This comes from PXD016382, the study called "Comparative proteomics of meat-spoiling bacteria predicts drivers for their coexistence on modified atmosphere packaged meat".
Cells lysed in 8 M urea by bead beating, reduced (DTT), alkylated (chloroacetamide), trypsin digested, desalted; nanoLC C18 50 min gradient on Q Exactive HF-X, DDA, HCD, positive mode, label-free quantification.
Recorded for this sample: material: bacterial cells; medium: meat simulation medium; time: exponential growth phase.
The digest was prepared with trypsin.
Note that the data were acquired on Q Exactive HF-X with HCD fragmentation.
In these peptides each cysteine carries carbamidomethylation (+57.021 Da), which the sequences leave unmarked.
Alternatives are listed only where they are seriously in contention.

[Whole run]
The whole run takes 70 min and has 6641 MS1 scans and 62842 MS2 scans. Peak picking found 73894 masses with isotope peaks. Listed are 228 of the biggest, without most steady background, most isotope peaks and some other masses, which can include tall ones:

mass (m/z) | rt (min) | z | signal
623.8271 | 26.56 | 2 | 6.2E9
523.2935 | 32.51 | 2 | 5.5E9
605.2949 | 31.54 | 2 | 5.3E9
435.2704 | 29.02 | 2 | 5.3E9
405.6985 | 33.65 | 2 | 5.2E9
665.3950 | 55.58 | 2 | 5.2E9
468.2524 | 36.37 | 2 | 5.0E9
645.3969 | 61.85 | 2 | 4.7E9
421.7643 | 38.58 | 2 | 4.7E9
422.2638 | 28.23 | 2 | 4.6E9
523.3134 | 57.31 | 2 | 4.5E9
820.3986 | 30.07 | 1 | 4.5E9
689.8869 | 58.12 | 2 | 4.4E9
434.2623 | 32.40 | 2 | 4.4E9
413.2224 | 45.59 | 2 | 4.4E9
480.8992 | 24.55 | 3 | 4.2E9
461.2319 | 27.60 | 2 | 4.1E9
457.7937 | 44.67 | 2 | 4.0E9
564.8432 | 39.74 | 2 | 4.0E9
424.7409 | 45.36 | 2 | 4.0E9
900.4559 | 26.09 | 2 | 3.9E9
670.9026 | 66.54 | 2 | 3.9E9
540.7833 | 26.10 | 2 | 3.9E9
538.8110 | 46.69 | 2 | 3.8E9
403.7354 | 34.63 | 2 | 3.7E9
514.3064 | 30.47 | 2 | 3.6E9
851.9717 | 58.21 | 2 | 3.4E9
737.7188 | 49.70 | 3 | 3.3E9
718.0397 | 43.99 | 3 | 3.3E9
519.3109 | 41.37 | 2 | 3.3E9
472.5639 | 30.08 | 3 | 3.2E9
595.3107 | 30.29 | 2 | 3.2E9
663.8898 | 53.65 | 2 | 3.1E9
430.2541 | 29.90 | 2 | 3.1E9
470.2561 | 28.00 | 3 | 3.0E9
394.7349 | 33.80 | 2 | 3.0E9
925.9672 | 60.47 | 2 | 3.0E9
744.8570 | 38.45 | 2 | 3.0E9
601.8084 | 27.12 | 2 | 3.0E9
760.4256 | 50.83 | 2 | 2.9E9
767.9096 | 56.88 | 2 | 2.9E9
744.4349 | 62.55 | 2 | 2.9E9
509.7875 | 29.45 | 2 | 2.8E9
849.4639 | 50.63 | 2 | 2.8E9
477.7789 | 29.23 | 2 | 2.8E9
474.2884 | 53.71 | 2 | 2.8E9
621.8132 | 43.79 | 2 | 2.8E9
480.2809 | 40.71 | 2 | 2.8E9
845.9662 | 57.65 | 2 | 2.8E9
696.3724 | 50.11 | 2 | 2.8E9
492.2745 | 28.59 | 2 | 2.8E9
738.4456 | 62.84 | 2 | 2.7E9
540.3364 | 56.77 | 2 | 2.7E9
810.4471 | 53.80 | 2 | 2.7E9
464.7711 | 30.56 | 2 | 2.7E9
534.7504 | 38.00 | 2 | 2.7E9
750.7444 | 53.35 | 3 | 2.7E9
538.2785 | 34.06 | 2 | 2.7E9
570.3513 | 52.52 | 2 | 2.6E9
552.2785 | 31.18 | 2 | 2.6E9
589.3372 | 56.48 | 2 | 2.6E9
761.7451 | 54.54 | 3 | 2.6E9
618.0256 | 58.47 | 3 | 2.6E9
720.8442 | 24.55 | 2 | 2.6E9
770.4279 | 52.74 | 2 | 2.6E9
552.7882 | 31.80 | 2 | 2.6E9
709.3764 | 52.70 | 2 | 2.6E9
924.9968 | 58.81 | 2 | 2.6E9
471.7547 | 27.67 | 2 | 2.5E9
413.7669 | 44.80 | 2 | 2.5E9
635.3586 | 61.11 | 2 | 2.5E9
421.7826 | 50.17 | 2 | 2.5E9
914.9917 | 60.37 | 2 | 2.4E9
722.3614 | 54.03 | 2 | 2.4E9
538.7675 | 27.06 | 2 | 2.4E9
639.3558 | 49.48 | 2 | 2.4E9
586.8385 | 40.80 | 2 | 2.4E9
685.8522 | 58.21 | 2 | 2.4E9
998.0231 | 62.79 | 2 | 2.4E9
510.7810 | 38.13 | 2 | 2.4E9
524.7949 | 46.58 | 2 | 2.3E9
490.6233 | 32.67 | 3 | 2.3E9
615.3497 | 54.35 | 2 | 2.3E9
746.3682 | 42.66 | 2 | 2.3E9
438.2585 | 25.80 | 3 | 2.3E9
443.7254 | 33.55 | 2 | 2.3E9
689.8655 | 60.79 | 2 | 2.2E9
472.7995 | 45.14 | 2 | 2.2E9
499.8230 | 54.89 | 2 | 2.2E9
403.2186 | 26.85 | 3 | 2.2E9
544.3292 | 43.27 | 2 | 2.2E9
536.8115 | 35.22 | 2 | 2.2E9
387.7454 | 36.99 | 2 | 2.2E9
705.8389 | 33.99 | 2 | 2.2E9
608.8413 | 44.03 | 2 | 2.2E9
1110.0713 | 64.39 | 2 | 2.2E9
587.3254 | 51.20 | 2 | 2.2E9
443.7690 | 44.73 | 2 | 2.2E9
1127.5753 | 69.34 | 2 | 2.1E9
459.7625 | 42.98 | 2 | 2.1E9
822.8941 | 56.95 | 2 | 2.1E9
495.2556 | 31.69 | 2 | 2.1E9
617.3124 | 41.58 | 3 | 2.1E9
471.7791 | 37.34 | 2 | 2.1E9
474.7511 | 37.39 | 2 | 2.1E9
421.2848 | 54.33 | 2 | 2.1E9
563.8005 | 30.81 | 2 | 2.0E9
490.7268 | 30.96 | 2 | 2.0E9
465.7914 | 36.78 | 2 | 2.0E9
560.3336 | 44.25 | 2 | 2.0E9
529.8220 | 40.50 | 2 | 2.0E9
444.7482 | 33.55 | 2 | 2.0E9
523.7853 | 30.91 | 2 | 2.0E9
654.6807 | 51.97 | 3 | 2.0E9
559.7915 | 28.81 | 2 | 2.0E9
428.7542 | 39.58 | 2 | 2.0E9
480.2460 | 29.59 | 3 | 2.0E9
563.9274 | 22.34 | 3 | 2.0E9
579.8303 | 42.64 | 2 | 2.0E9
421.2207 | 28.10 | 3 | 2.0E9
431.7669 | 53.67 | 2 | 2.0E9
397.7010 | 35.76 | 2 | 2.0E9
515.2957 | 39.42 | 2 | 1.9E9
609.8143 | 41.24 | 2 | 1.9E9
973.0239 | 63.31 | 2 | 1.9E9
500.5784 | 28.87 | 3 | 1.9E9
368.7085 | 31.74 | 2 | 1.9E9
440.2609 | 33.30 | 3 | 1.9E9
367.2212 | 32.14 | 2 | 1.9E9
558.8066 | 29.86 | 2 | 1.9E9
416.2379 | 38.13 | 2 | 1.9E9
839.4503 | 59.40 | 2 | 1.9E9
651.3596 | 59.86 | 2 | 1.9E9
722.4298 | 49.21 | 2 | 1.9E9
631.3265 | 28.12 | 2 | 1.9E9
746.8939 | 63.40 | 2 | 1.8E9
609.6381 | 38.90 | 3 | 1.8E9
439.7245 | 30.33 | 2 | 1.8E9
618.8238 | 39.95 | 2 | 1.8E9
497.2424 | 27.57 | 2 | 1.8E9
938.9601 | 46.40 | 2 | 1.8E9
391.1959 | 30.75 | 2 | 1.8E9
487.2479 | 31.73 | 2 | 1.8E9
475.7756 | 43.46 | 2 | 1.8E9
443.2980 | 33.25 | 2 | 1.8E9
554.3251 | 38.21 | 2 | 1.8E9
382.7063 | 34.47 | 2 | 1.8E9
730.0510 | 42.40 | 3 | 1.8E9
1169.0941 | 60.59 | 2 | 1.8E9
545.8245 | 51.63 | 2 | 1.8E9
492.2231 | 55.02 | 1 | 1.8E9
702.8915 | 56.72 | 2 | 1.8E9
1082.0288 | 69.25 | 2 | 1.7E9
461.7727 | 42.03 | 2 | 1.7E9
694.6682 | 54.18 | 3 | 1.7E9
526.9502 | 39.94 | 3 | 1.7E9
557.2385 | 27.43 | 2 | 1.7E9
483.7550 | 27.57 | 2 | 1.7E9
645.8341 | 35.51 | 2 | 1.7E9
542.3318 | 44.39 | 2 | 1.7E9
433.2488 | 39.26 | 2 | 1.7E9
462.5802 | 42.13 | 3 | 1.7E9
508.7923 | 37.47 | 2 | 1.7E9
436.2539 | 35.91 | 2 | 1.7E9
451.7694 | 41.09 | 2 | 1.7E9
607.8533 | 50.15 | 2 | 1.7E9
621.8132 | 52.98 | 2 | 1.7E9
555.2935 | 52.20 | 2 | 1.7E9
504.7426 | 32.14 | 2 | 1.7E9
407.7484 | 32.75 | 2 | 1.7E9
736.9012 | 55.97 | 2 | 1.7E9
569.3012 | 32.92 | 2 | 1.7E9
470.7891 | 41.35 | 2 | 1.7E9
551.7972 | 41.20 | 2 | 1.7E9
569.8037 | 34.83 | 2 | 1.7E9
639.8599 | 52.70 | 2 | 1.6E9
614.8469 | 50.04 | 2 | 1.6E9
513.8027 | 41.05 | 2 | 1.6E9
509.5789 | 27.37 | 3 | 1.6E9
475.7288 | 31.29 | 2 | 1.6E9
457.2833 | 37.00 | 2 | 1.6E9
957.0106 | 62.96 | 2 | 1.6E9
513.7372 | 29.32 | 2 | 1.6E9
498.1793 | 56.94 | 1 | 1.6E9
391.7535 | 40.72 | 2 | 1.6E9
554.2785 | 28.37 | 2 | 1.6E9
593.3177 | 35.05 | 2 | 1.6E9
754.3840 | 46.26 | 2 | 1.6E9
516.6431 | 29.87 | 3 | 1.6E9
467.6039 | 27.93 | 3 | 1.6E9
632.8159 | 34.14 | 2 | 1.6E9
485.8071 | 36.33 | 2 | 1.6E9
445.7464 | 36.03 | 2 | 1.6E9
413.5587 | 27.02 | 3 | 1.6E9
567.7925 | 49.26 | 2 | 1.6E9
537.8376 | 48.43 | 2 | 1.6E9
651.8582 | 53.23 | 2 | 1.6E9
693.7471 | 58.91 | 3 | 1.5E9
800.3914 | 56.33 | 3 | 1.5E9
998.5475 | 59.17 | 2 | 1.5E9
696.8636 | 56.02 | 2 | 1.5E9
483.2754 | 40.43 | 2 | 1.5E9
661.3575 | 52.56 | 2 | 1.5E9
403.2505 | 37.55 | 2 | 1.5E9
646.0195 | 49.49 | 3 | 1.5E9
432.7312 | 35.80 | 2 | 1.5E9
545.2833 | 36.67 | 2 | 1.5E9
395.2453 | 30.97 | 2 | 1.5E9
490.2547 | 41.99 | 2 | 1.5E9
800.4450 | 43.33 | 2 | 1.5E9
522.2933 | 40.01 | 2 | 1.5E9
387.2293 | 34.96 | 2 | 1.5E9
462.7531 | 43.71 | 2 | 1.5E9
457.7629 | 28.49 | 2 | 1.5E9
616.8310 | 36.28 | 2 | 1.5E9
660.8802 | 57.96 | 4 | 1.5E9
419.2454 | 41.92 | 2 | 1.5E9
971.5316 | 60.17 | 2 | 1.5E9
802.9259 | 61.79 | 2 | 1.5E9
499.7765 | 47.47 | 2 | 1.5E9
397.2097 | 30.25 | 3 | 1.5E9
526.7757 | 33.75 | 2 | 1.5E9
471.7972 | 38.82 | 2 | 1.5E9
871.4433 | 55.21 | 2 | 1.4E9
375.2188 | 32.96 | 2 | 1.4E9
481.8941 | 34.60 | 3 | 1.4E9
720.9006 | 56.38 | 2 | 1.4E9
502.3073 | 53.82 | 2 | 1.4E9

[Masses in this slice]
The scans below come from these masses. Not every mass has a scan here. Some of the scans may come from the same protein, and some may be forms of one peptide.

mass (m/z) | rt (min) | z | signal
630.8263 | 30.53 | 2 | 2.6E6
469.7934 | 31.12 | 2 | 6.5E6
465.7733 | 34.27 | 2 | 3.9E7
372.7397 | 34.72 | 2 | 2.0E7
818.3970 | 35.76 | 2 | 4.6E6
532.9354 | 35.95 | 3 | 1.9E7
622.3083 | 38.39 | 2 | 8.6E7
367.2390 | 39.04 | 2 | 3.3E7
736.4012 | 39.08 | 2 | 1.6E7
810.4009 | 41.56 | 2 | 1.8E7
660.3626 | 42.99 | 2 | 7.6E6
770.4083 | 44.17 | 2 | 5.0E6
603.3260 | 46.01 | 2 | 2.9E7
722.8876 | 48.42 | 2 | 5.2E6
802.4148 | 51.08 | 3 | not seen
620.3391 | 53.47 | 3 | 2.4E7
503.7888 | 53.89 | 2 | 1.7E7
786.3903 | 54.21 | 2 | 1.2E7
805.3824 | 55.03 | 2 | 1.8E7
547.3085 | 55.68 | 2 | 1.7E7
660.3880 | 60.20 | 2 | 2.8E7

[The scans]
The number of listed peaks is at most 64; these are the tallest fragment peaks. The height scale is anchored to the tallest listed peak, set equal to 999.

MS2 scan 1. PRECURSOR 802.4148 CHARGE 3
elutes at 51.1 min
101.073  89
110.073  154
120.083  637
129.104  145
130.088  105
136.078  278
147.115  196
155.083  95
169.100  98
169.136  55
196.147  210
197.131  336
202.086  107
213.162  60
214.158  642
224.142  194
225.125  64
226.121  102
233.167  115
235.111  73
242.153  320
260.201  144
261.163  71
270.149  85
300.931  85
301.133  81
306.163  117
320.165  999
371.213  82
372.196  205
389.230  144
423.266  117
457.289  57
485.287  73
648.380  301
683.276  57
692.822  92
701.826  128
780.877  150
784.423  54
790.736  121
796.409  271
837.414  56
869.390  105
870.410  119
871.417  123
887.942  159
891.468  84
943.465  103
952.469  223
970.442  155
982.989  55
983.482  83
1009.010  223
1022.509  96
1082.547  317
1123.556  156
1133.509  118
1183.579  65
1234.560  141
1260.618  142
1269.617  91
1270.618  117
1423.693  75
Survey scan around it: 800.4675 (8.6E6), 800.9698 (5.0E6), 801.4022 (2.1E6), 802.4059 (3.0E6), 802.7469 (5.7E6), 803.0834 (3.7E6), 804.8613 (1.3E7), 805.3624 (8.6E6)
Likeliest peptide: QLFLETLHYHTMNEPQYLK, 0.99
Source protein: Type III restriction-modification system DNA endonuclease res (hsdR, A0A1Z5AXF8)
Annotated peaks:
101.073  89 a1
110.073  154 imm H
120.083  637 imm F
129.104  145 y1-H2O
130.088  105 y1-NH3
136.078  278 imm Y
147.115  196 y1
155.083  95 none
169.100  98 none
169.136  55 none
196.147  210 none
197.131  336 none
202.086  107 none
213.162  60 none
214.158  642 a2
224.142  194 b2-H2O
225.125  64 b2-NH3
226.121  102 internal-PQ
233.167  115 internal-LF-CO
235.111  73 none
242.153  320 b2
260.201  144 y2
261.163  71 internal-LF
270.149  85 none
300.931  85 none
301.133  81 internal-HY
306.163  117 none
320.165  999 none
371.213  82 b3-H2O
372.196  205 b3-NH3
389.230  144 none
423.266  117 y3
457.289  57 none
485.287  73 b4-NH3
648.380  301 y5
683.276  57 none
692.822  92 none
701.826  128 none
780.877  150 y12(2+)
784.423  54 none
790.736  121 none
796.409  271 p-H2O(3+)
837.414  56 y13(2+)
869.390  105 none
870.410  119 none
871.417  123 none
887.942  159 y14(2+)
891.468  84 y7
943.465  103 y15-H2O(2+)
952.469  223 y15(2+)
970.442  155 none
982.989  55 b16-H2O(2+)
983.482  83 b16-NH3(2+)
1009.010  223 y16(2+)
1022.509  96 y8
1082.547  317 y17(2+)
1123.556  156 y9
1133.509  118 none
1183.579  65 none
1234.560  141 none
1260.618  142 y10
1269.617  91 none
1270.618  117 none
1423.693  75 y11
Apparently also in the isolation window: SNPATYTSVFDDMR/2 at m/z 802.37, with b2 202.086, y2 306.163, y7 869.390, y8 970.442, y9 1133.509, y10 1234.560

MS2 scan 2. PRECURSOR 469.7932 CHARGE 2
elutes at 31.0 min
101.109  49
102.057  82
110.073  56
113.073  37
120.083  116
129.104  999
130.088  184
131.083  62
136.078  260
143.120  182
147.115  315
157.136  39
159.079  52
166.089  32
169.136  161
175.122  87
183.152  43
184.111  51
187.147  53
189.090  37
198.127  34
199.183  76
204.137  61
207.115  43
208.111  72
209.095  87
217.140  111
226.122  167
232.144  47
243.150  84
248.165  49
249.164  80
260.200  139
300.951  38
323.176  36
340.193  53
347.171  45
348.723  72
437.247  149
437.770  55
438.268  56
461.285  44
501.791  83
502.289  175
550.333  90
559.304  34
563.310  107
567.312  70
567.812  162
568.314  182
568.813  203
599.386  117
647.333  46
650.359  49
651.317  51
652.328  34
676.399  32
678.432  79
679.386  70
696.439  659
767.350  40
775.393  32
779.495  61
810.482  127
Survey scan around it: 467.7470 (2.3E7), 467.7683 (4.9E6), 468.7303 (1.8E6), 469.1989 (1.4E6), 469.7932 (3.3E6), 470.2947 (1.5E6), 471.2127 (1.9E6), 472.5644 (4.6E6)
Likeliest peptide: KNPPIEIK, 0.99
Source protein: Type III restriction-modification system DNA endonuclease res (hsdR, A0A1Z5AXF8)
Annotated peaks:
101.109  49 a1
102.057  82 imm E
110.073  56 none
113.073  37 none
120.083  116 none
129.104  999 y1-H2O
130.088  184 y1-NH3
131.083  62 none
136.078  260 none
143.120  182 none
147.115  315 y1
157.136  39 none
159.079  52 none
166.089  32 none
169.136  161 none
175.122  87 none
183.152  43 none
184.111  51 none
187.147  53 none
189.090  37 none
198.127  34 none
199.183  76 none
204.137  61 none
207.115  43 none
208.111  72 none
209.095  87 none
217.140  111 none
226.122  167 b2-NH3
232.144  47 none
243.150  84 b2
248.165  49 none
249.164  80 none
260.200  139 y2
300.951  38 none
323.176  36 b3-NH3
340.193  53 b6(2+)
347.171  45 none
348.723  72 y6(2+)
437.247  149 internal-PPIE
437.770  55 none
438.268  56 none
461.285  44 p-NH3(2+)
501.791  83 none
502.289  175 none
550.333  90 internal-PPIEI
559.304  34 none
563.310  107 none
567.312  70 none
567.812  162 none
568.314  182 none
568.813  203 none
599.386  117 y5
647.333  46 none
650.359  49 none
651.317  51 none
652.328  34 none
676.399  32 none
678.432  79 y6-H2O
679.386  70 b6
696.439  659 y6
767.350  40 none
775.393  32 none
779.495  61 none
810.482  127 y7

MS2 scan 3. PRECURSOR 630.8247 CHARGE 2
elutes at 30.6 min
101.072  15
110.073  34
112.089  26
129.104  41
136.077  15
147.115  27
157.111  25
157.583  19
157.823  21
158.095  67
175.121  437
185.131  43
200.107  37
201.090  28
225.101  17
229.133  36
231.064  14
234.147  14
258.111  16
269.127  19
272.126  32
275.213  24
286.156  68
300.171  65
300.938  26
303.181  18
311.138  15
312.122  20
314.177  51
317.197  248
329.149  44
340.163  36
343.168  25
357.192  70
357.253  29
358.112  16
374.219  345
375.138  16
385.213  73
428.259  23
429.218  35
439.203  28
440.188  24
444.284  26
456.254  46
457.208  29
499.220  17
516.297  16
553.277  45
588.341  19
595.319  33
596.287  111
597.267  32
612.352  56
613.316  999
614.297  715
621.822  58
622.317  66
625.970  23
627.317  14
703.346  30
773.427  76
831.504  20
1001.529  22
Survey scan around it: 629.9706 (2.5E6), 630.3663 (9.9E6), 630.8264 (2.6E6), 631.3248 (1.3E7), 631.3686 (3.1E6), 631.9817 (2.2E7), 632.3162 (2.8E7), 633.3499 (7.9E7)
Likeliest peptide: QMDLPTGQDKK, 0.90
Source protein: Type III restriction-modification system DNA endonuclease res (hsdR, A0A1Z5AXF8)
Annotated peaks:
101.072  15 a1
110.073  34 none
112.089  26 none
129.104  41 y1-H2O
136.077  15 none
147.115  27 y1
157.111  25 none
157.583  19 none
157.823  21 none
158.095  67 none
175.121  437 none
185.131  43 none
200.107  37 none
201.090  28 none
225.101  17 none
229.133  36 none
231.064  14 none
234.147  14 none
258.111  16 none
269.127  19 none
272.126  32 none
275.213  24 y2
286.156  68 none
300.171  65 none
300.938  26 none
303.181  18 none
311.138  15 none
312.122  20 none
314.177  51 none
317.197  248 none
329.149  44 none
340.163  36 none
343.168  25 none
357.192  70 none
357.253  29 none
358.112  16 b3-NH3
374.219  345 none
375.138  16 b3
385.213  73 none
428.259  23 none
429.218  35 none
439.203  28 none
440.188  24 none
444.284  26 none
456.254  46 none
457.208  29 none
499.220  17 none
516.297  16 none
553.277  45 none
588.341  19 none
595.319  33 none
596.287  111 none
597.267  32 none
612.352  56 none
613.316  999 none
614.297  715 none
621.822  58 p-H2O(2+)
622.317  66 p-NH3(2+)
625.970  23 none
627.317  14 none
703.346  30 none
773.427  76 y7
831.504  20 none
1001.529  22 y9

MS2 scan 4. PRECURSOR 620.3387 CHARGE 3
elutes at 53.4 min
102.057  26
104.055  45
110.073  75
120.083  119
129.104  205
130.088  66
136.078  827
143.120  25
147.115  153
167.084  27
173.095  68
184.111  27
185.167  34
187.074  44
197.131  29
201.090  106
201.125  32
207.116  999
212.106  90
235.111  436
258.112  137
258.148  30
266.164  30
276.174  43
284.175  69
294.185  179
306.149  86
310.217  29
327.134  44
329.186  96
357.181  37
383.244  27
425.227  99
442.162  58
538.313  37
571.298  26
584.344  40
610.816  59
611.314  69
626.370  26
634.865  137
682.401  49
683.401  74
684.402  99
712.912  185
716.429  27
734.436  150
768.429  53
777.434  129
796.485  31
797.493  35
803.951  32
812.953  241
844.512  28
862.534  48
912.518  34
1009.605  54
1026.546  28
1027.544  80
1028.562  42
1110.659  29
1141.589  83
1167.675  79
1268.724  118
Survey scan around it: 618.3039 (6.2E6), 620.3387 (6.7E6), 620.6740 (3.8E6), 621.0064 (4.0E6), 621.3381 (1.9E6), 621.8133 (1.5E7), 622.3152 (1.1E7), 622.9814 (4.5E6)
Likeliest peptide: AYAEGVTGTFKPVIMFK, 0.99
Source protein: Type III restriction-modification system DNA endonuclease res (hsdR, A0A1Z5AXF8)
Annotated peaks:
102.057  26 imm E
104.055  45 imm M
110.073  75 none
120.083  119 imm F
129.104  205 y1-H2O
130.088  66 y1-NH3
136.078  827 imm Y
143.120  25 none
147.115  153 y1
167.084  27 none
173.095  68 internal-AE-CO
184.111  27 none
185.167  34 none
187.074  44 internal-EG
197.131  29 internal-PV
201.090  106 internal-AE
201.125  32 internal-VT
207.116  999 a2
212.106  90 none
235.111  436 b2
258.112  137 internal-AEG
258.148  30 internal-GVT
266.164  30 none
276.174  43 y2-H2O
284.175  69 none
294.185  179 y2
306.149  86 b3
310.217  29 internal-PVI
327.134  44 none
329.186  96 none
357.181  37 internal-AEGV
383.244  27 none
425.227  99 y3
442.162  58 none
538.313  37 y4
571.298  26 none
584.344  40 y10(2+)
610.816  59 none
611.314  69 none
626.370  26 none
634.865  137 y11(2+)
682.401  49 none
683.401  74 none
684.402  99 y12(2+)
712.912  185 y13(2+)
716.429  27 none
734.436  150 y6
768.429  53 y14-H2O(2+)
777.434  129 y14(2+)
796.485  31 none
797.493  35 none
803.951  32 y15-H2O(2+)
812.953  241 y15(2+)
844.512  28 none
862.534  48 y7
912.518  34 none
1009.605  54 y8
1026.546  28 none
1027.544  80 none
1028.562  42 none
1110.659  29 y9
1141.589  83 none
1167.675  79 y10
1268.724  118 y11

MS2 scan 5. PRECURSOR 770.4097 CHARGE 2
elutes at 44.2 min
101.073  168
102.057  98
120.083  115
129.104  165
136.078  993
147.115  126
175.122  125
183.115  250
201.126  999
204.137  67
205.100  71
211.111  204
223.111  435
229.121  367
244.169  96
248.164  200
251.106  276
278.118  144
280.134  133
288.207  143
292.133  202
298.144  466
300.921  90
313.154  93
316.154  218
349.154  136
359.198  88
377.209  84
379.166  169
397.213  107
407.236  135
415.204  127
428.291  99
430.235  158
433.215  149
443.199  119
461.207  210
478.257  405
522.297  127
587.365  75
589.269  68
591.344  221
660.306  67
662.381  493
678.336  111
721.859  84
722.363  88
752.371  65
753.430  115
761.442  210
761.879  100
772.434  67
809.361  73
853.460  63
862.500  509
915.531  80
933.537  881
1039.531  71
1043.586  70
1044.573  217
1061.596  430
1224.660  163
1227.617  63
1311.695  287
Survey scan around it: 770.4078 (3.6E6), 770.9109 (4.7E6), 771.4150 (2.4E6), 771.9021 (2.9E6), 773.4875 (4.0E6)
Likeliest peptide: EVSYQATVALTETK, 0.99
Source protein: Type III restriction-modification system DNA endonuclease res (hsdR, A0A1Z5AXF8)
Annotated peaks:
101.073  168 imm Q
102.057  98 a1
120.083  115 none
129.104  165 y1-H2O
136.078  993 imm Y
147.115  126 y1
175.122  125 none
183.115  250 none
201.126  999 a2
204.137  67 none
205.100  71 none
211.111  204 b2-H2O
223.111  435 internal-SY-CO
229.121  367 b2
244.169  96 none
248.164  200 y2
251.106  276 internal-SY
278.118  144 none
280.134  133 none
288.207  143 none
292.133  202 internal-YQ
298.144  466 b3-H2O
300.921  90 none
313.154  93 none
316.154  218 b3
349.154  136 none
359.198  88 y3-H2O
377.209  84 y3
379.166  169 internal-SYQ
397.213  107 none
407.236  135 none
415.204  127 none
428.291  99 none
430.235  158 none
433.215  149 none
443.199  119 none
461.207  210 b4-H2O
478.257  405 y4
522.297  127 y10-H2O(2+)
587.365  75 none
589.269  68 b5-H2O
591.344  221 y5
660.306  67 b6-H2O
662.381  493 y6
678.336  111 none
721.859  84 none
722.363  88 none
752.371  65 none
753.430  115 none
761.442  210 none
761.879  100 none
772.434  67 none
809.361  73 none
853.460  63 none
862.500  509 y8
915.531  80 y9-H2O
933.537  881 y9
1039.531  71 none
1043.586  70 y10-H2O
1044.573  217 y10-NH3
1061.596  430 y10
1224.660  163 y11
1227.617  63 none
1311.695  287 y12

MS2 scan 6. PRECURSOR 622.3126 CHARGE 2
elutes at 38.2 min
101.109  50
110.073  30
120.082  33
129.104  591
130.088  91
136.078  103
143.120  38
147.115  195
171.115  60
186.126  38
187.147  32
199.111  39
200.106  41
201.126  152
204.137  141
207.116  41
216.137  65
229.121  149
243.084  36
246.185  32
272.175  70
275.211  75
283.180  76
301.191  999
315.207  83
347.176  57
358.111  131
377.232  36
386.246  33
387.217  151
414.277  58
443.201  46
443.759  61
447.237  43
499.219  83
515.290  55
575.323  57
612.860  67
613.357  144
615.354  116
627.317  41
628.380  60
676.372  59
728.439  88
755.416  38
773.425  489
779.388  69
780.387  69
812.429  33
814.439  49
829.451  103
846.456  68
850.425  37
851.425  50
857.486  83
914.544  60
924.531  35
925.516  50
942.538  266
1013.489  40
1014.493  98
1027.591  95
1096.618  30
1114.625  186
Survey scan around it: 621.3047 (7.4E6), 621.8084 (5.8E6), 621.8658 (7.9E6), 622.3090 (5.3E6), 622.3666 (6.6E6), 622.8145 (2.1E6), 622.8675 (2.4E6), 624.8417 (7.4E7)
Compared with scan 3, the neutral mass is about 17.02 Da lighter. Shared peaks include scan 3's y1, y2 and y7. Shifted by that mass: scan 3's b3 to 358.111.
Likeliest peptide: [Gln->pyro-Glu]-QMDLPTGQDKK, 0.99
Source protein: Type III restriction-modification system DNA endonuclease res (hsdR, A0A1Z5AXF8)
Annotated peaks:
101.109  50 imm K
110.073  30 none
120.082  33 none
129.104  591 y1-H2O
130.088  91 y1-NH3
136.078  103 none
143.120  38 none
147.115  195 y1
171.115  60 none
186.126  38 none
187.147  32 none
199.111  39 none
200.106  41 none
201.126  152 none
204.137  141 none
207.116  41 none
216.137  65 none
229.121  149 none
243.084  36 b2
246.185  32 none
272.175  70 none
275.211  75 y2
283.180  76 none
301.191  999 none
315.207  83 none
347.176  57 none
358.111  131 b3
377.232  36 none
386.246  33 none
387.217  151 y7(2+)
414.277  58 none
443.201  46 none
443.759  61 y8(2+)
447.237  43 none
499.219  83 internal-PTGQD
515.290  55 none
575.323  57 y5
612.860  67 none
613.357  144 none
615.354  116 none
627.317  41 internal-PTGQDK
628.380  60 none
676.372  59 y6
728.439  88 none
755.416  38 y7-H2O
773.425  489 y7
779.388  69 none
780.387  69 none
812.429  33 none
814.439  49 none
829.451  103 none
846.456  68 none
850.425  37 none
851.425  50 none
857.486  83 none
914.544  60 none
924.531  35 none
925.516  50 none
942.538  266 none
1013.489  40 none
1014.493  98 none
1027.591  95 none
1096.618  30 none
1114.625  186 none
Apparently also in the isolation window: KSGLEISNLPGK/2 at m/z 621.87, with y2 204.137, b2 216.137, y3 301.191, b4 386.246, y4 414.277, b5 515.290, y6 615.354, y7 728.439, b8 829.451, y8 857.486, b9 942.538, y10 1027.591, b11 1096.618, y11 1114.625

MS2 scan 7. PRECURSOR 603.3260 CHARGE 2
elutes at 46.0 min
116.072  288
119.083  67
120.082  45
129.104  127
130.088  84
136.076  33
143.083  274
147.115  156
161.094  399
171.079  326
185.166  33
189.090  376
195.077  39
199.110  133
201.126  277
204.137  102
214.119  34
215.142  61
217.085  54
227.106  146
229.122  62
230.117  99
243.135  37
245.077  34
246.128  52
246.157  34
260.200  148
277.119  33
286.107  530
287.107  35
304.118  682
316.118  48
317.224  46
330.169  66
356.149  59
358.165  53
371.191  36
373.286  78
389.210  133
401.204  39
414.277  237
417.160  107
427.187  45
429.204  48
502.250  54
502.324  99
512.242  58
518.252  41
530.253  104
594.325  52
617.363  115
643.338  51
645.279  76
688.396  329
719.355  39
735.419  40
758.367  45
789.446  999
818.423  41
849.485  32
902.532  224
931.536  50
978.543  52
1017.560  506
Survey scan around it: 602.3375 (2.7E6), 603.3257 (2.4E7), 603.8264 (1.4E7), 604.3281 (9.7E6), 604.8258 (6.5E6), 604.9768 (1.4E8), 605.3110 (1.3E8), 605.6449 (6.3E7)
Likeliest peptide: STDITADEILK, 0.99
Source protein: Type III restriction-modification system DNA endonuclease res (hsdR, A0A1Z5AXF8)
Annotated peaks:
116.072  288 none
119.083  67 none
120.082  45 none
129.104  127 y1-H2O
130.088  84 y1-NH3
136.076  33 none
143.083  274 none
147.115  156 y1
161.094  399 a2
171.079  326 b2-H2O
185.166  33 none
189.090  376 b2
195.077  39 none
199.110  133 none
201.126  277 internal-DI-CO
204.137  102 none
214.119  34 none
215.142  61 internal-IT
217.085  54 internal-TD
227.106  146 none
229.122  62 internal-DI
230.117  99 none
243.135  37 none
245.077  34 none
246.128  52 none
246.157  34 none
260.200  148 y2
277.119  33 none
286.107  530 b3-H2O
287.107  35 none
304.118  682 b3
316.118  48 internal-ADE
317.224  46 none
330.169  66 internal-TDI
356.149  59 none
358.165  53 internal-DEI
371.191  36 none
373.286  78 y3
389.210  133 none
401.204  39 none
414.277  237 none
417.160  107 none
427.187  45 none
429.204  48 internal-ADEI
502.250  54 none
502.324  99 none
512.242  58 none
518.252  41 b5
530.253  104 none
594.325  52 p-H2O(2+)
617.363  115 y5
643.338  51 none
645.279  76 none
688.396  329 y6
719.355  39 none
735.419  40 none
758.367  45 none
789.446  999 y7
818.423  41 none
849.485  32 none
902.532  224 y8
931.536  50 none
978.543  52 none
1017.560  506 y9

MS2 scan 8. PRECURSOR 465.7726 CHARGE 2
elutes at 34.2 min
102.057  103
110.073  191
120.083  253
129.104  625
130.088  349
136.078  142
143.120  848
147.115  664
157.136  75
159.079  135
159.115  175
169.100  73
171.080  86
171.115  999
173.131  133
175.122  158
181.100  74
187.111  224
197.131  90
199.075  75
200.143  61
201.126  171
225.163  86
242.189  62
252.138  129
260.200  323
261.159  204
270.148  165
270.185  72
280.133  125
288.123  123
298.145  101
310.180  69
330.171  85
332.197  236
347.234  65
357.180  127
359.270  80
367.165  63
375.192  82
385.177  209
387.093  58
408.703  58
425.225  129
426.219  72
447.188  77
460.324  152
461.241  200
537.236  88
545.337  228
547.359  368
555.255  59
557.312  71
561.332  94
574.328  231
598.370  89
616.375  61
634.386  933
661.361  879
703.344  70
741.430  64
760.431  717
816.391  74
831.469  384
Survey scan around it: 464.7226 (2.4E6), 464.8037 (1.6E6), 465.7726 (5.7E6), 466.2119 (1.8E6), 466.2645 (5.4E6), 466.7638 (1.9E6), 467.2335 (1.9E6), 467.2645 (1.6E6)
Likeliest peptide: VAVSLEANK, 0.99
Source protein: Type III restriction-modification system DNA endonuclease res (hsdR, A0A1Z5AXF8)
Annotated peaks:
102.057  103 imm E
110.073  191 none
120.083  253 none
129.104  625 y1-H2O
130.088  349 y1-NH3
136.078  142 none
143.120  848 a2
147.115  664 y1
157.136  75 none
159.079  135 none
159.115  175 internal-VS-CO
169.100  73 internal-VS-H2O
171.080  86 none
171.115  999 b2
173.131  133 internal-SL-CO
175.122  158 none
181.100  74 none
187.111  224 internal-VS
197.131  90 none
199.075  75 none
200.143  61 none
201.126  171 internal-SL
225.163  86 none
242.189  62 a3
252.138  129 none
260.200  323 none
261.159  204 y2
270.148  165 none
270.185  72 b3
280.133  125 none
288.123  123 none
298.145  101 none
310.180  69 none
330.171  85 internal-SLE
332.197  236 y3
347.234  65 none
357.180  127 none
359.270  80 none
367.165  63 none
375.192  82 none
385.177  209 none
387.093  58 none
408.703  58 none
425.225  129 none
426.219  72 none
447.188  77 none
460.324  152 none
461.241  200 y4
537.236  88 none
545.337  228 none
547.359  368 none
555.255  59 none
557.312  71 none
561.332  94 none
574.328  231 y5
598.370  89 none
616.375  61 none
634.386  933 none
661.361  879 y6
703.344  70 none
741.430  64 none
760.431  717 y7
816.391  74 none
831.469  384 y8

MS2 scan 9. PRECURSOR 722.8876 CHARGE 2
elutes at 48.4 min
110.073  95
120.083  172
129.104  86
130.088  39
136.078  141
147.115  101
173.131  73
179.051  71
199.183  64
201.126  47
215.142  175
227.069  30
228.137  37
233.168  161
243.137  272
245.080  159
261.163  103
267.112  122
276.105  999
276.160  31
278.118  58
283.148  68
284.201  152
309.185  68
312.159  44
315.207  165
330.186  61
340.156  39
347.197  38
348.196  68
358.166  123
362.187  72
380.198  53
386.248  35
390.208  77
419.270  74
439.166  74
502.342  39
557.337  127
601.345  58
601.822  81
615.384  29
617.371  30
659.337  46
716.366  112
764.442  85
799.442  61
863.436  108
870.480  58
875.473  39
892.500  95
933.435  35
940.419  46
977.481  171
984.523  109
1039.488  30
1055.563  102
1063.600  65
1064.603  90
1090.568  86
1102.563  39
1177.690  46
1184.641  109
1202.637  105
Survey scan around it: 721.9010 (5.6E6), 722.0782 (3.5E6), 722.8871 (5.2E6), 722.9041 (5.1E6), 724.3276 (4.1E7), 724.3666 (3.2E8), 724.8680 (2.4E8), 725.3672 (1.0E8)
Likeliest peptide: LEFYQFDNLKK, 0.99
Source protein: Type III restriction-modification system DNA endonuclease res (hsdR, A0A1Z5AXF8)
Annotated peaks:
110.073  95 none
120.083  172 imm F
129.104  86 y1-H2O
130.088  39 y1-NH3
136.078  141 imm Y
147.115  101 y1
173.131  73 none
179.051  71 none
199.183  64 none
201.126  47 none
215.142  175 a2
227.069  30 none
228.137  37 none
233.168  161 none
243.137  272 b2
245.080  159 none
261.163  103 none
267.112  122 none
276.105  999 none
276.160  31 none
278.118  58 none
283.148  68 none
284.201  152 none
309.185  68 y5(2+)
312.159  44 none
315.207  165 none
330.186  61 none
340.156  39 none
347.197  38 none
348.196  68 none
358.166  123 none
362.187  72 none
380.198  53 none
386.248  35 none
390.208  77 b3
419.270  74 none
439.166  74 none
502.342  39 y4
557.337  127 none
601.345  58 none
601.822  81 y9(2+)
615.384  29 none
617.371  30 y5
659.337  46 none
716.366  112 none
764.442  85 y6
799.442  61 none
863.436  108 none
870.480  58 none
875.473  39 y7-NH3
892.500  95 y7
933.435  35 none
940.419  46 none
977.481  171 none
984.523  109 none
1039.488  30 none
1055.563  102 y8
1063.600  65 none
1064.603  90 none
1090.568  86 none
1102.563  39 none
1177.690  46 none
1184.641  109 none
1202.637  105 y9
Apparently also in the isolation window: IFSLNANQPLAEK/2 at m/z 722.90, with b2 261.163, y2 276.160, y3 347.197, b3 348.196, y5 557.337, y7 799.442, y8 870.480, y9 984.523, y11 1184.641

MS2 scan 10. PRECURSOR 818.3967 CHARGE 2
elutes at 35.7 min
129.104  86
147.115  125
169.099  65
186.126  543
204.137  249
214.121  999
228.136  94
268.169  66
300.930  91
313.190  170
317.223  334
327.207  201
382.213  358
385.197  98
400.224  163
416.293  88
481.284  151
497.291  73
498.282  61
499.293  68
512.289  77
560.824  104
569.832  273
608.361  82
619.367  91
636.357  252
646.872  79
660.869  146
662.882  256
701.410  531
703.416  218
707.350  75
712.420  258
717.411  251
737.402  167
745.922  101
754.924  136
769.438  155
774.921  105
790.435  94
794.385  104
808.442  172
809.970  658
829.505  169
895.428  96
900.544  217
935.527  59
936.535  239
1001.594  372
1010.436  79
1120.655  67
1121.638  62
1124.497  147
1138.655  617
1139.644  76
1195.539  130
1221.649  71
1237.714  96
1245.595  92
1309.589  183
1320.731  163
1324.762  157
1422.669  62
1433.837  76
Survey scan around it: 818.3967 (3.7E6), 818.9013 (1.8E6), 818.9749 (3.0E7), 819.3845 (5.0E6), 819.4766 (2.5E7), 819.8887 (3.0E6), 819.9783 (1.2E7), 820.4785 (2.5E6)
Likeliest peptide: NVLNANDTSGNM[Oxidation]LEK, 0.99
Source protein: Type III restriction-modification system DNA endonuclease res (hsdR, A0A1Z5AXF8)
Annotated peaks:
129.104  86 y1-H2O
147.115  125 y1
169.099  65 none
186.126  543 a2
204.137  249 none
214.121  999 b2
228.136  94 none
268.169  66 none
300.930  91 none
313.190  170 none
317.223  334 none
327.207  201 b3
382.213  358 none
385.197  98 none
400.224  163 none
416.293  88 none
481.284  151 none
497.291  73 none
498.282  61 none
499.293  68 none
512.289  77 b5
560.824  104 none
569.832  273 none
608.361  82 none
619.367  91 none
636.357  252 none
646.872  79 none
660.869  146 none
662.882  256 none
701.410  531 none
703.416  218 none
707.350  75 y6
712.420  258 none
717.411  251 none
737.402  167 none
745.922  101 none
754.924  136 none
769.438  155 none
774.921  105 none
790.435  94 none
794.385  104 y7
808.442  172 none
809.970  658 none
829.505  169 none
895.428  96 y8
900.544  217 none
935.527  59 none
936.535  239 none
1001.594  372 none
1010.436  79 none
1120.655  67 none
1121.638  62 none
1124.497  147 y10
1138.655  617 none
1139.644  76 none
1195.539  130 y11
1221.649  71 none
1237.714  96 none
1245.595  92 none
1309.589  183 y12
1320.731  163 none
1324.762  157 none
1422.669  62 y13
1433.837  76 none
Apparently also in the isolation window: VNVSVHTAKPGMVIGK/2 at m/z 818.97, with y2 204.137, b3 313.190, y3 317.223, b4 400.224, y4 416.293, b5 499.293, b6 636.357, y7 701.410, b7 737.402, b8 808.442, y8 829.505, y9 900.544, b9 936.535, y10 1001.594, y11 1138.655, b12 1221.649, b13 1320.731, y13 1324.762

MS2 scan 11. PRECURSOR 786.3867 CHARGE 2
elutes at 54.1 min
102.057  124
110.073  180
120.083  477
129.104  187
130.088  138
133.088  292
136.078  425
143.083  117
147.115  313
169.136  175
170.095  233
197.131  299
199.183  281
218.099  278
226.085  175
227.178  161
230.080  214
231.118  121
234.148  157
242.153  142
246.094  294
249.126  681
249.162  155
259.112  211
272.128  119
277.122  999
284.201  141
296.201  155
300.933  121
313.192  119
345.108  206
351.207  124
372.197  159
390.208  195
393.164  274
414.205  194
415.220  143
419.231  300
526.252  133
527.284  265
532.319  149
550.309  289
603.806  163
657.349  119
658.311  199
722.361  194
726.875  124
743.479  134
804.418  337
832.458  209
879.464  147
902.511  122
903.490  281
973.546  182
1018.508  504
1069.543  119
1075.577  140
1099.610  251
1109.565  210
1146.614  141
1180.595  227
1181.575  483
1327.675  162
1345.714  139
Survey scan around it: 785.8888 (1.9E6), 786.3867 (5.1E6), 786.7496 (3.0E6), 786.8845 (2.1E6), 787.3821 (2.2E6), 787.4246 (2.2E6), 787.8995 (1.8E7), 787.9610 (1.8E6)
Likeliest peptide: EFIYGENWLNASK at M+1, 0.90
Source protein: Type III restriction-modification system DNA endonuclease res (hsdR, A0A1Z5AXF8)
Annotated peaks:
102.057  124 a1
110.073  180 none
120.083  477 imm F
129.104  187 y1-H2O
130.088  138 y1-NH3
133.088  292 none
136.078  425 imm Y
143.083  117 none
147.115  313 y1
169.136  175 none
170.095  233 none
197.131  299 none
199.183  281 none
218.099  278 none
226.085  175 none
227.178  161 none
230.080  214 none
231.118  121 none
234.148  157 y2
242.153  142 none
246.094  294 none
249.126  681 a2
249.162  155 none
259.112  211 b2-H2O
272.128  119 none
277.122  999 b2
284.201  141 none
296.201  155 none
300.933  121 none
313.192  119 none
345.108  206 none
351.207  124 none
372.197  159 b3-H2O
390.208  195 b3
393.164  274 none
414.205  194 none
415.220  143 none
419.231  300 y4
526.252  133 none
527.284  265 none
532.319  149 y5
550.309  289 none
603.806  163 none
657.349  119 none
658.311  199 none
722.361  194 none
726.875  124 none
743.479  134 none
804.418  337 none
832.458  209 none
879.464  147 none
902.511  122 none
903.490  281 none
973.546  182 none
1018.508  504 y9
1069.543  119 none
1075.577  140 none
1099.610  251 none
1109.565  210 none
1146.614  141 none
1180.595  227 none
1181.575  483 y10
1327.675  162 none
1345.714  139 none

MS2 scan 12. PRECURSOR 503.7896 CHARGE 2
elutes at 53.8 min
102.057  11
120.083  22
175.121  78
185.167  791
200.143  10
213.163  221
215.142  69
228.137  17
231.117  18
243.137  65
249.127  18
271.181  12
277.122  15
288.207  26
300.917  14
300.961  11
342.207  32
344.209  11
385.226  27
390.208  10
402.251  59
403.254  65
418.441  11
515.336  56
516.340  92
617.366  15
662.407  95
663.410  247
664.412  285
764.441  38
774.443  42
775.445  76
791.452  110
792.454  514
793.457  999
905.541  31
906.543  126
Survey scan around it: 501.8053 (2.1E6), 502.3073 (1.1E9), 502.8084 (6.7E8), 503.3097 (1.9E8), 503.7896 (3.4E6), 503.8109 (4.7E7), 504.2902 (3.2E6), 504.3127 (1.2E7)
Likeliest peptide: LEFDLITR, 0.85
Source protein: Type III restriction-modification system DNA endonuclease res (hsdR, A0A1Z5AXF8)
Annotated peaks:
102.057  11 imm E
120.083  22 imm F
175.121  78 y1
185.167  791 none
200.143  10 none
213.163  221 none
215.142  69 a2
228.137  17 none
231.117  18 none
243.137  65 b2
249.127  18 none
271.181  12 none
277.122  15 none
288.207  26 none
300.917  14 none
300.961  11 none
342.207  32 none
344.209  11 none
385.226  27 none
390.208  10 b3
402.251  59 none
403.254  65 none
418.441  11 none
515.336  56 none
516.340  92 none
617.366  15 y5
662.407  95 none
663.410  247 none
664.412  285 none
764.441  38 y6
774.443  42 none
775.445  76 none
791.452  110 none
792.454  514 none
793.457  999 none
905.541  31 none
906.543  126 none
Apparently also in the isolation window: VIEFINIR/2 at m/z 502.31, with b2 213.163, y2 288.207, b3 342.207, y3 402.251, y4 515.336, y5 662.407, y6 791.452

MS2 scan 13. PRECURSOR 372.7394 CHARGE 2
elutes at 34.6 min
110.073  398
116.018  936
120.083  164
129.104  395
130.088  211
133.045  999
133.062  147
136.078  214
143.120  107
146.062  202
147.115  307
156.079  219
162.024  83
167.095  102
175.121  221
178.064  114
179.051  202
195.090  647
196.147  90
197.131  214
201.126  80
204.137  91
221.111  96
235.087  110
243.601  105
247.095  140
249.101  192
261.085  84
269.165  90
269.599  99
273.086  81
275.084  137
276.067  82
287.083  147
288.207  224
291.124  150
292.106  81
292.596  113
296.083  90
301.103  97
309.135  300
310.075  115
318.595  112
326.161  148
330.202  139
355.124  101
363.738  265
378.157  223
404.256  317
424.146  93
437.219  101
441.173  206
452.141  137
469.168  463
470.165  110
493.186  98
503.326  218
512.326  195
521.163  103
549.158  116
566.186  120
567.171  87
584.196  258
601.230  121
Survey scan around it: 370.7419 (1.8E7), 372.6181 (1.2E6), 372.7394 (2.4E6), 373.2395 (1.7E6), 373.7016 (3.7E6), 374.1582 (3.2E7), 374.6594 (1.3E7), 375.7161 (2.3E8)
Likeliest peptide: QLVGSLK, 0.90
Source protein: Type III restriction-modification system DNA endonuclease res (hsdR, A0A1Z5AXF8)
Annotated peaks:
110.073  398 none
116.018  936 none
120.083  164 none
129.104  395 none
130.088  211 y1-NH3
133.045  999 none
133.062  147 none
136.078  214 none
143.120  107 none
146.062  202 none
147.115  307 y1
156.079  219 none
162.024  83 none
167.095  102 none
175.121  221 none
178.064  114 none
179.051  202 none
195.090  647 none
196.147  90 none
197.131  214 none
201.126  80 none
204.137  91 none
221.111  96 none
235.087  110 none
243.601  105 none
247.095  140 none
249.101  192 none
261.085  84 none
269.165  90 none
269.599  99 none
273.086  81 none
275.084  137 none
276.067  82 none
287.083  147 none
288.207  224 none
291.124  150 none
292.106  81 none
292.596  113 none
296.083  90 none
301.103  97 none
309.135  300 none
310.075  115 none
318.595  112 none
326.161  148 none
330.202  139 y3-NH3
355.124  101 none
363.738  265 none
378.157  223 none
404.256  317 y4
424.146  93 none
437.219  101 none
441.173  206 none
452.141  137 none
469.168  463 none
470.165  110 none
493.186  98 none
503.326  218 y5
512.326  195 none
521.163  103 none
549.158  116 none
566.186  120 none
567.171  87 none
584.196  258 none
601.230  121 none

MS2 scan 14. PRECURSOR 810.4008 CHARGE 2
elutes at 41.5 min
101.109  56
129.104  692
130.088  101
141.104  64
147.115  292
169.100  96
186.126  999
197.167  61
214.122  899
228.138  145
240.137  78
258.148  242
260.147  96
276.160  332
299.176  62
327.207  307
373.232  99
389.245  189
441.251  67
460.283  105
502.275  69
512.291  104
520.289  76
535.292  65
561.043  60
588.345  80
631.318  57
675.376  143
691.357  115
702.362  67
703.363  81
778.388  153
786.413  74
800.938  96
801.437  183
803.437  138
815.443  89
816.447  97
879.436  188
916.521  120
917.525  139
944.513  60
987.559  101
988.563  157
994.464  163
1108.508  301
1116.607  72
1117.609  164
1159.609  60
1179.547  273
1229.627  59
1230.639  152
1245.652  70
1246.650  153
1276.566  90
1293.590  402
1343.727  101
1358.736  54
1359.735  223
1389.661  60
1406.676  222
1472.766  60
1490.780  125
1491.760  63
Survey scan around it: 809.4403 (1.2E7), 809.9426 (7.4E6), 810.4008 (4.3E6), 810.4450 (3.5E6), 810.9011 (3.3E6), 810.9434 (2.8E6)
Compared with scan 10, the neutral mass is about 15.99 Da lighter. The peaks in common include scan 10's b2, b3, b5 and y1. Moved by the same mass: that scan's y6 to 691.357, y7 to 778.388, y8 to 879.436, y10 to 1108.508, y11 to 1179.547.
Likeliest peptide: NVLNANDTSGNMLEK, 0.99
Source protein: Type III restriction-modification system DNA endonuclease res (hsdR, A0A1Z5AXF8)
Annotated peaks:
101.109  56 imm K
129.104  692 y1-H2O
130.088  101 y1-NH3
141.104  64 none
147.115  292 y1
169.100  96 none
186.126  999 a2
197.167  61 none
214.122  899 b2
228.138  145 internal-LN
240.137  78 none
258.148  242 y2-H2O
260.147  96 none
276.160  332 y2
299.176  62 internal-LNA
327.207  307 b3
373.232  99 none
389.245  189 y3
441.251  67 b4
460.283  105 none
502.275  69 y4-H2O
512.291  104 b5
520.289  76 y4
535.292  65 none
561.043  60 none
588.345  80 none
631.318  57 none
675.376  143 none
691.357  115 y6
702.362  67 none
703.363  81 none
778.388  153 y7
786.413  74 none
800.938  96 none
801.437  183 none
803.437  138 none
815.443  89 none
816.447  97 none
879.436  188 y8
916.521  120 none
917.525  139 none
944.513  60 none
987.559  101 none
988.563  157 none
994.464  163 y9
1108.508  301 y10
1116.607  72 none
1117.609  164 none
1159.609  60 none
1179.547  273 y11
1229.627  59 none
1230.639  152 none
1245.652  70 none
1246.650  153 none
1276.566  90 y12-NH3
1293.590  402 y12
1343.727  101 none
1358.736  54 none
1359.735  223 none
1389.661  60 y13-NH3
1406.676  222 y13
1472.766  60 none
1490.780  125 none
1491.760  63 none

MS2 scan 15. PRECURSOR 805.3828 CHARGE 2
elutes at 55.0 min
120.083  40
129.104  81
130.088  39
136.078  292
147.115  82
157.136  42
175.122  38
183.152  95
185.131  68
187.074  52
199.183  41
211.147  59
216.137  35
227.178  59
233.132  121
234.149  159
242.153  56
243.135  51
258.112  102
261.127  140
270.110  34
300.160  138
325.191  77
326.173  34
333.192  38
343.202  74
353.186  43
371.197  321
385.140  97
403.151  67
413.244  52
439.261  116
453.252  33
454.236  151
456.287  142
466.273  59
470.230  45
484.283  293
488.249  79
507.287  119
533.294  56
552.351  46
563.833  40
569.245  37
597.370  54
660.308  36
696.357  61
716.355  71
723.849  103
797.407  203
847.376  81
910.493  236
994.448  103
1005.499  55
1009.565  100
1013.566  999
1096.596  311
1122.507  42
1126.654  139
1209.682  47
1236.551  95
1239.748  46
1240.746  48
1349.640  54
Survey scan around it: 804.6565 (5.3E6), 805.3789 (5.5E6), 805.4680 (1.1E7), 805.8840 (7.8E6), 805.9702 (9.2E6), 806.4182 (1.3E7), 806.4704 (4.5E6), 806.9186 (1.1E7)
Likeliest peptide: YPLNQFMFDGYSK, 0.99
Source protein: Type III restriction-modification system DNA endonuclease res (hsdR, A0A1Z5AXF8)
Annotated peaks:
120.083  40 imm F
129.104  81 y1-H2O
130.088  39 y1-NH3
136.078  292 imm Y
147.115  82 y1
157.136  42 none
175.122  38 none
183.152  95 none
185.131  68 none
187.074  52 none
199.183  41 none
211.147  59 none
216.137  35 y2-H2O
227.178  59 none
233.132  121 a2
234.149  159 y2
242.153  56 none
243.135  51 none
258.112  102 none
261.127  140 b2
270.110  34 none
300.160  138 none
325.191  77 internal-PLN
326.173  34 none
333.192  38 none
343.202  74 none
353.186  43 none
371.197  321 none
385.140  97 none
403.151  67 none
413.244  52 none
439.261  116 none
453.252  33 internal-PLNQ
454.236  151 y4
456.287  142 none
466.273  59 none
470.230  45 none
484.283  293 none
488.249  79 none
507.287  119 none
533.294  56 none
552.351  46 none
563.833  40 none
569.245  37 none
597.370  54 none
660.308  36 none
696.357  61 none
716.355  71 none
723.849  103 y12(2+)
797.407  203 none
847.376  81 y7
910.493  236 none
994.448  103 y8
1005.499  55 none
1009.565  100 none
1013.566  999 none
1096.596  311 none
1122.507  42 y9
1126.654  139 none
1209.682  47 none
1236.551  95 y10
1239.748  46 none
1240.746  48 none
1349.640  54 y11
Apparently also in the isolation window: IAGELLPTVFHVASR/2 at m/z 805.47, with y1 175.122, b2 185.131, b3 242.153, y3 333.192, b4 371.197, b5 484.283, b6 597.370, y9 1013.566, y10 1126.654

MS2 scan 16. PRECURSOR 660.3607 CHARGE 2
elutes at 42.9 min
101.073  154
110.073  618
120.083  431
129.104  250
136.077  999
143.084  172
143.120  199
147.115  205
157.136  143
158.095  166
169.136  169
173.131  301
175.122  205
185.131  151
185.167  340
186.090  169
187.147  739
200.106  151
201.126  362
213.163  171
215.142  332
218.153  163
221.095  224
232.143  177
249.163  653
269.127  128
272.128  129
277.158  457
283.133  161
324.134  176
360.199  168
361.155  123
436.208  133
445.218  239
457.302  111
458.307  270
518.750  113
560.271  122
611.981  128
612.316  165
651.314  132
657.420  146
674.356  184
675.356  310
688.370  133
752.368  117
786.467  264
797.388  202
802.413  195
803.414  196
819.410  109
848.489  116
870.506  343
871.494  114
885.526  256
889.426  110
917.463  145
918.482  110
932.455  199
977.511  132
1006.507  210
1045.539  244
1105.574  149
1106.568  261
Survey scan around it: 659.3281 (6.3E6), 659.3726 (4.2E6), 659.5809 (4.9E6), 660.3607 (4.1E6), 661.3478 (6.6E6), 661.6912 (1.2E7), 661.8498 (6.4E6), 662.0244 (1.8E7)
Likeliest peptide: NATM[Oxidation]VEAQLIGR at M+1, 0.70; else TVIGFGAPNAGTSK, 0.15
More than one sequence is compatible with the scan.
Source protein: Type III restriction-modification system DNA endonuclease res (hsdR, A0A1Z5AXF8), if the peptide is right
Annotated peaks, taking the likeliest candidate:
101.073  154 imm Q
110.073  618 none
120.083  431 none
129.104  250 none
136.077  999 none
143.084  172 none
143.120  199 none
147.115  205 none
157.136  143 none
158.095  166 a2
169.136  169 none
173.131  301 none
175.122  205 y1
185.131  151 none
185.167  340 none
186.090  169 b2
187.147  739 none
200.106  151 none
201.126  362 none
213.163  171 none
215.142  332 none
218.153  163 none
221.095  224 none
232.143  177 y2
249.163  653 none
269.127  128 b3-H2O
272.128  129 none
277.158  457 none
283.133  161 none
324.134  176 none
360.199  168 none
361.155  123 none
436.208  133 none
445.218  239 none
457.302  111 none
458.307  270 none
518.750  113 none
560.271  122 none
611.981  128 none
612.316  165 none
651.314  132 none
657.420  146 none
674.356  184 none
675.356  310 none
688.370  133 none
752.368  117 none
786.467  264 none
797.388  202 b8-CH4SO
802.413  195 none
803.414  196 none
819.410  109 none
848.489  116 none
870.506  343 none
871.494  114 none
885.526  256 y8
889.426  110 none
917.463  145 none
918.482  110 none
932.455  199 none
977.511  132 none
1006.507  210 none
1045.539  244 none
1105.574  149 none
1106.568  261 none

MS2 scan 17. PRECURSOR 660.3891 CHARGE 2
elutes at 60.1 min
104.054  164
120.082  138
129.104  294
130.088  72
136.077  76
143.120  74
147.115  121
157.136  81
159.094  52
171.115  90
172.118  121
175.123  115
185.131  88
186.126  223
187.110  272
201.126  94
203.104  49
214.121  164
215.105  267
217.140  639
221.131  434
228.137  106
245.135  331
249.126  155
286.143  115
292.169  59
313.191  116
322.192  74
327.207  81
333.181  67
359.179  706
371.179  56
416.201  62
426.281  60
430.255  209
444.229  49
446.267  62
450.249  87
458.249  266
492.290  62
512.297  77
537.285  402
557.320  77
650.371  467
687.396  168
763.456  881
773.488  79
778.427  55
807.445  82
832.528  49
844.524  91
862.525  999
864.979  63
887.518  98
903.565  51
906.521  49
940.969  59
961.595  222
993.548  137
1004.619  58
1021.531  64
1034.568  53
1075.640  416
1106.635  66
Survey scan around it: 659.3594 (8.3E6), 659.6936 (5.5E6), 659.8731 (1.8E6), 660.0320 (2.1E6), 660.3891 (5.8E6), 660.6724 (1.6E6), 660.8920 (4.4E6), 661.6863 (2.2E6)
Likeliest peptide: MLNVVLLSQFR, 0.99
Source protein: Type III restriction-modification system DNA endonuclease res (hsdR, A0A1Z5AXF8)
Annotated peaks:
104.054  164 imm M
120.082  138 imm F
129.104  294 none
130.088  72 none
136.077  76 none
143.120  74 none
147.115  121 none
157.136  81 none
159.094  52 none
171.115  90 none
172.118  121 none
175.123  115 y1
185.131  88 none
186.126  223 internal-NV-CO
187.110  272 none
201.126  94 internal-LS
203.104  49 none
214.121  164 internal-NV
215.105  267 none
217.140  639 a2
221.131  434 none
228.137  106 internal-LN
245.135  331 b2
249.126  155 none
286.143  115 none
292.169  59 none
313.191  116 internal-NVV
322.192  74 y2
327.207  81 internal-LNV
333.181  67 none
359.179  706 b3
371.179  56 none
416.201  62 none
426.281  60 none
430.255  209 a4
444.229  49 none
446.267  62 none
450.249  87 y3
458.249  266 b4
492.290  62 none
512.297  77 none
537.285  402 y4
557.320  77 b5
650.371  467 y5
687.396  168 none
763.456  881 y6
773.488  79 none
778.427  55 none
807.445  82 none
832.528  49 none
844.524  91 none
862.525  999 y7
864.979  63 none
887.518  98 none
903.565  51 none
906.521  49 none
940.969  59 none
961.595  222 y8
993.548  137 none
1004.619  58 none
1021.531  64 none
1034.568  53 none
1075.640  416 y9
1106.635  66 none
Apparently also in the isolation window: DVLSVENYLLR/2 at m/z 660.87, with b2 215.105, y6 807.445, y7 906.521, y8 993.548, y9 1106.635

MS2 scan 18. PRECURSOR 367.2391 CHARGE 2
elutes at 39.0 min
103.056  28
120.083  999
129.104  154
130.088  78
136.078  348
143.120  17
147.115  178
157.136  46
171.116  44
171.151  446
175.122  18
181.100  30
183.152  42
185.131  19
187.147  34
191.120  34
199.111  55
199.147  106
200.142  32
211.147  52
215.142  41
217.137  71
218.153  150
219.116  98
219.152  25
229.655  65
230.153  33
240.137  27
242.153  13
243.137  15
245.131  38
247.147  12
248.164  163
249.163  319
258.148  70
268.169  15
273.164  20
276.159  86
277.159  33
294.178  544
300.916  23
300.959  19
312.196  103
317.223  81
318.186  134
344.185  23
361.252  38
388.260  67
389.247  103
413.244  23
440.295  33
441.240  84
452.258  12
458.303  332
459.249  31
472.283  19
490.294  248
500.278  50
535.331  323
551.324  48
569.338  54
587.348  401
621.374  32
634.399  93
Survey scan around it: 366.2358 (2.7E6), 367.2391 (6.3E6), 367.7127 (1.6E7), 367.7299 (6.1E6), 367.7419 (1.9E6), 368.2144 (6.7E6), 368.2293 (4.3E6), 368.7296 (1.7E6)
Likeliest peptide: VVFAVAK, 0.99
Source protein: Type III restriction-modification system DNA endonuclease res (hsdR, A0A1Z5AXF8)
Annotated peaks:
103.056  28 none
120.083  999 imm F
129.104  154 y1-H2O
130.088  78 y1-NH3
136.078  348 none
143.120  17 internal-AV-CO
147.115  178 y1
157.136  46 none
171.116  44 internal-AV
171.151  446 a2
175.122  18 none
181.100  30 none
183.152  42 none
185.131  19 none
187.147  34 none
191.120  34 internal-FA-CO
199.111  55 none
199.147  106 b2
200.142  32 y2-H2O
211.147  52 none
215.142  41 none
217.137  71 none
218.153  150 y2
219.116  98 internal-FA
219.152  25 internal-VF-CO
229.655  65 none
230.153  33 none
240.137  27 none
242.153  13 internal-AVA
243.137  15 none
245.131  38 none
247.147  12 internal-VF
248.164  163 none
249.163  319 none
258.148  70 none
268.169  15 y5(2+)
273.164  20 none
276.159  86 none
277.159  33 none
294.178  544 none
300.916  23 none
300.959  19 none
312.196  103 none
317.223  81 y3
318.186  134 internal-VFA
344.185  23 none
361.252  38 none
388.260  67 y4
389.247  103 none
413.244  23 none
440.295  33 none
441.240  84 none
452.258  12 none
458.303  332 none
459.249  31 none
472.283  19 none
490.294  248 none
500.278  50 none
535.331  323 y5
551.324  48 none
569.338  54 none
587.348  401 none
621.374  32 none
634.399  93 y6

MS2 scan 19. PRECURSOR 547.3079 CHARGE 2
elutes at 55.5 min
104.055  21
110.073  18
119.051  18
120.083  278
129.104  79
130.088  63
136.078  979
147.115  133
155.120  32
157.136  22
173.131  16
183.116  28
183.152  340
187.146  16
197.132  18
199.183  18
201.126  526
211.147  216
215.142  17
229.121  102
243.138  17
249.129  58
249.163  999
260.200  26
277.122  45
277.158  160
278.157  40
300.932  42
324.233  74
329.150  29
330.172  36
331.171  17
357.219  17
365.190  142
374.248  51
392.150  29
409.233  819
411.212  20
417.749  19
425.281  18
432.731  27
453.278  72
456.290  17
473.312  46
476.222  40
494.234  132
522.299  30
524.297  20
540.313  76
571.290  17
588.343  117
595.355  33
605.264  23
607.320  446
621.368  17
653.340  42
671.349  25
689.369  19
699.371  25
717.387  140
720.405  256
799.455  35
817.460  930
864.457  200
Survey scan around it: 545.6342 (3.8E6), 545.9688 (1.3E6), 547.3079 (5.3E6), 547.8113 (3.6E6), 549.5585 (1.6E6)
Likeliest peptide: YLPLLESMK, 0.99
Source protein: Type III restriction-modification system DNA endonuclease res (hsdR, A0A1Z5AXF8)
Annotated peaks:
104.055  21 imm M
110.073  18 none
119.051  18 none
120.083  278 none
129.104  79 y1-H2O
130.088  63 y1-NH3
136.078  979 imm Y
147.115  133 y1
155.120  32 none
157.136  22 none
173.131  16 none
183.116  28 none
183.152  340 internal-LP-CO
187.146  16 none
197.132  18 none
199.183  18 none
201.126  526 none
211.147  216 internal-LP
215.142  17 internal-LE-CO
229.121  102 none
243.138  17 internal-LE
249.129  58 none
249.163  999 a2
260.200  26 none
277.122  45 none
277.158  160 b2
278.157  40 y2
300.932  42 none
324.233  74 internal-LPL
329.150  29 none
330.172  36 internal-LES
331.171  17 none
357.219  17 none
365.190  142 y3
374.248  51 none
392.150  29 none
409.233  819 y7(2+)
411.212  20 none
417.749  19 none
425.281  18 none
432.731  27 none
453.278  72 internal-PLLE
456.290  17 none
473.312  46 none
476.222  40 y4-H2O
494.234  132 y4
522.299  30 none
524.297  20 none
540.313  76 internal-PLLES
571.290  17 none
588.343  117 none
595.355  33 none
605.264  23 none
607.320  446 y5
621.368  17 none
653.340  42 none
671.349  25 internal-PLLESM
689.369  19 none
699.371  25 none
717.387  140 none
720.405  256 y6
799.455  35 y7-H2O
817.460  930 y7
864.457  200 none

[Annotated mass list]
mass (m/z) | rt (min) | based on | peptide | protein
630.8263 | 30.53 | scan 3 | QMDLPTGQDKK | hsdR
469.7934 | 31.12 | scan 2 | KNPPIEIK | hsdR
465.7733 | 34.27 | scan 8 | VAVSLEANK | hsdR
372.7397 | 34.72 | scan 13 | QLVGSLK | hsdR
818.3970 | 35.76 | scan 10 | NVLNANDTSGNM[Oxidation]LEK | hsdR
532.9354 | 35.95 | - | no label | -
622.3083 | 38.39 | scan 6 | [Gln->pyro-Glu]-QMDLPTGQDKK | hsdR
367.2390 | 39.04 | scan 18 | VVFAVAK | hsdR
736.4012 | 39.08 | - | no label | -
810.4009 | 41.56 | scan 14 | NVLNANDTSGNMLEK | hsdR
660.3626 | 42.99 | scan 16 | NATM[Oxidation]VEAQLIGR at M+1 (uncertain) | hsdR, if the peptide is right
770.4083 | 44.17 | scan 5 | EVSYQATVALTETK | hsdR
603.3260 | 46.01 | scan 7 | STDITADEILK | hsdR
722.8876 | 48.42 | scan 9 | LEFYQFDNLKK | hsdR
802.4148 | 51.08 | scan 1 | QLFLETLHYHTMNEPQYLK | hsdR
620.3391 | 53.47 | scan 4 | AYAEGVTGTFKPVIMFK | hsdR
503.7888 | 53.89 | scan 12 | LEFDLITR | hsdR
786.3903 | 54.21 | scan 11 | EFIYGENWLNASK at M+1 | hsdR
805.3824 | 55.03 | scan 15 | YPLNQFMFDGYSK | hsdR
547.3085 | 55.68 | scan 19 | YLPLLESMK | hsdR
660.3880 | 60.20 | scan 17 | MLNVVLLSQFR | hsdR

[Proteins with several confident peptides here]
- Scans 1, 2, 3, 4, 5, 6, 7, 8, 9, 10, 11, 12, 13, 14, 15, 17, 18 and 19: 16 peptides of Type III restriction-modification system DNA endonuclease res (hsdR, A0A1Z5AXF8). These scans cover residues 141-153, 168-178, 182-198, 202-210, 271-285, 303-309, 372-415, 468-481, 500-532, 545-555 and 633-640 of its 809 residues. Scan 16 may belong here too.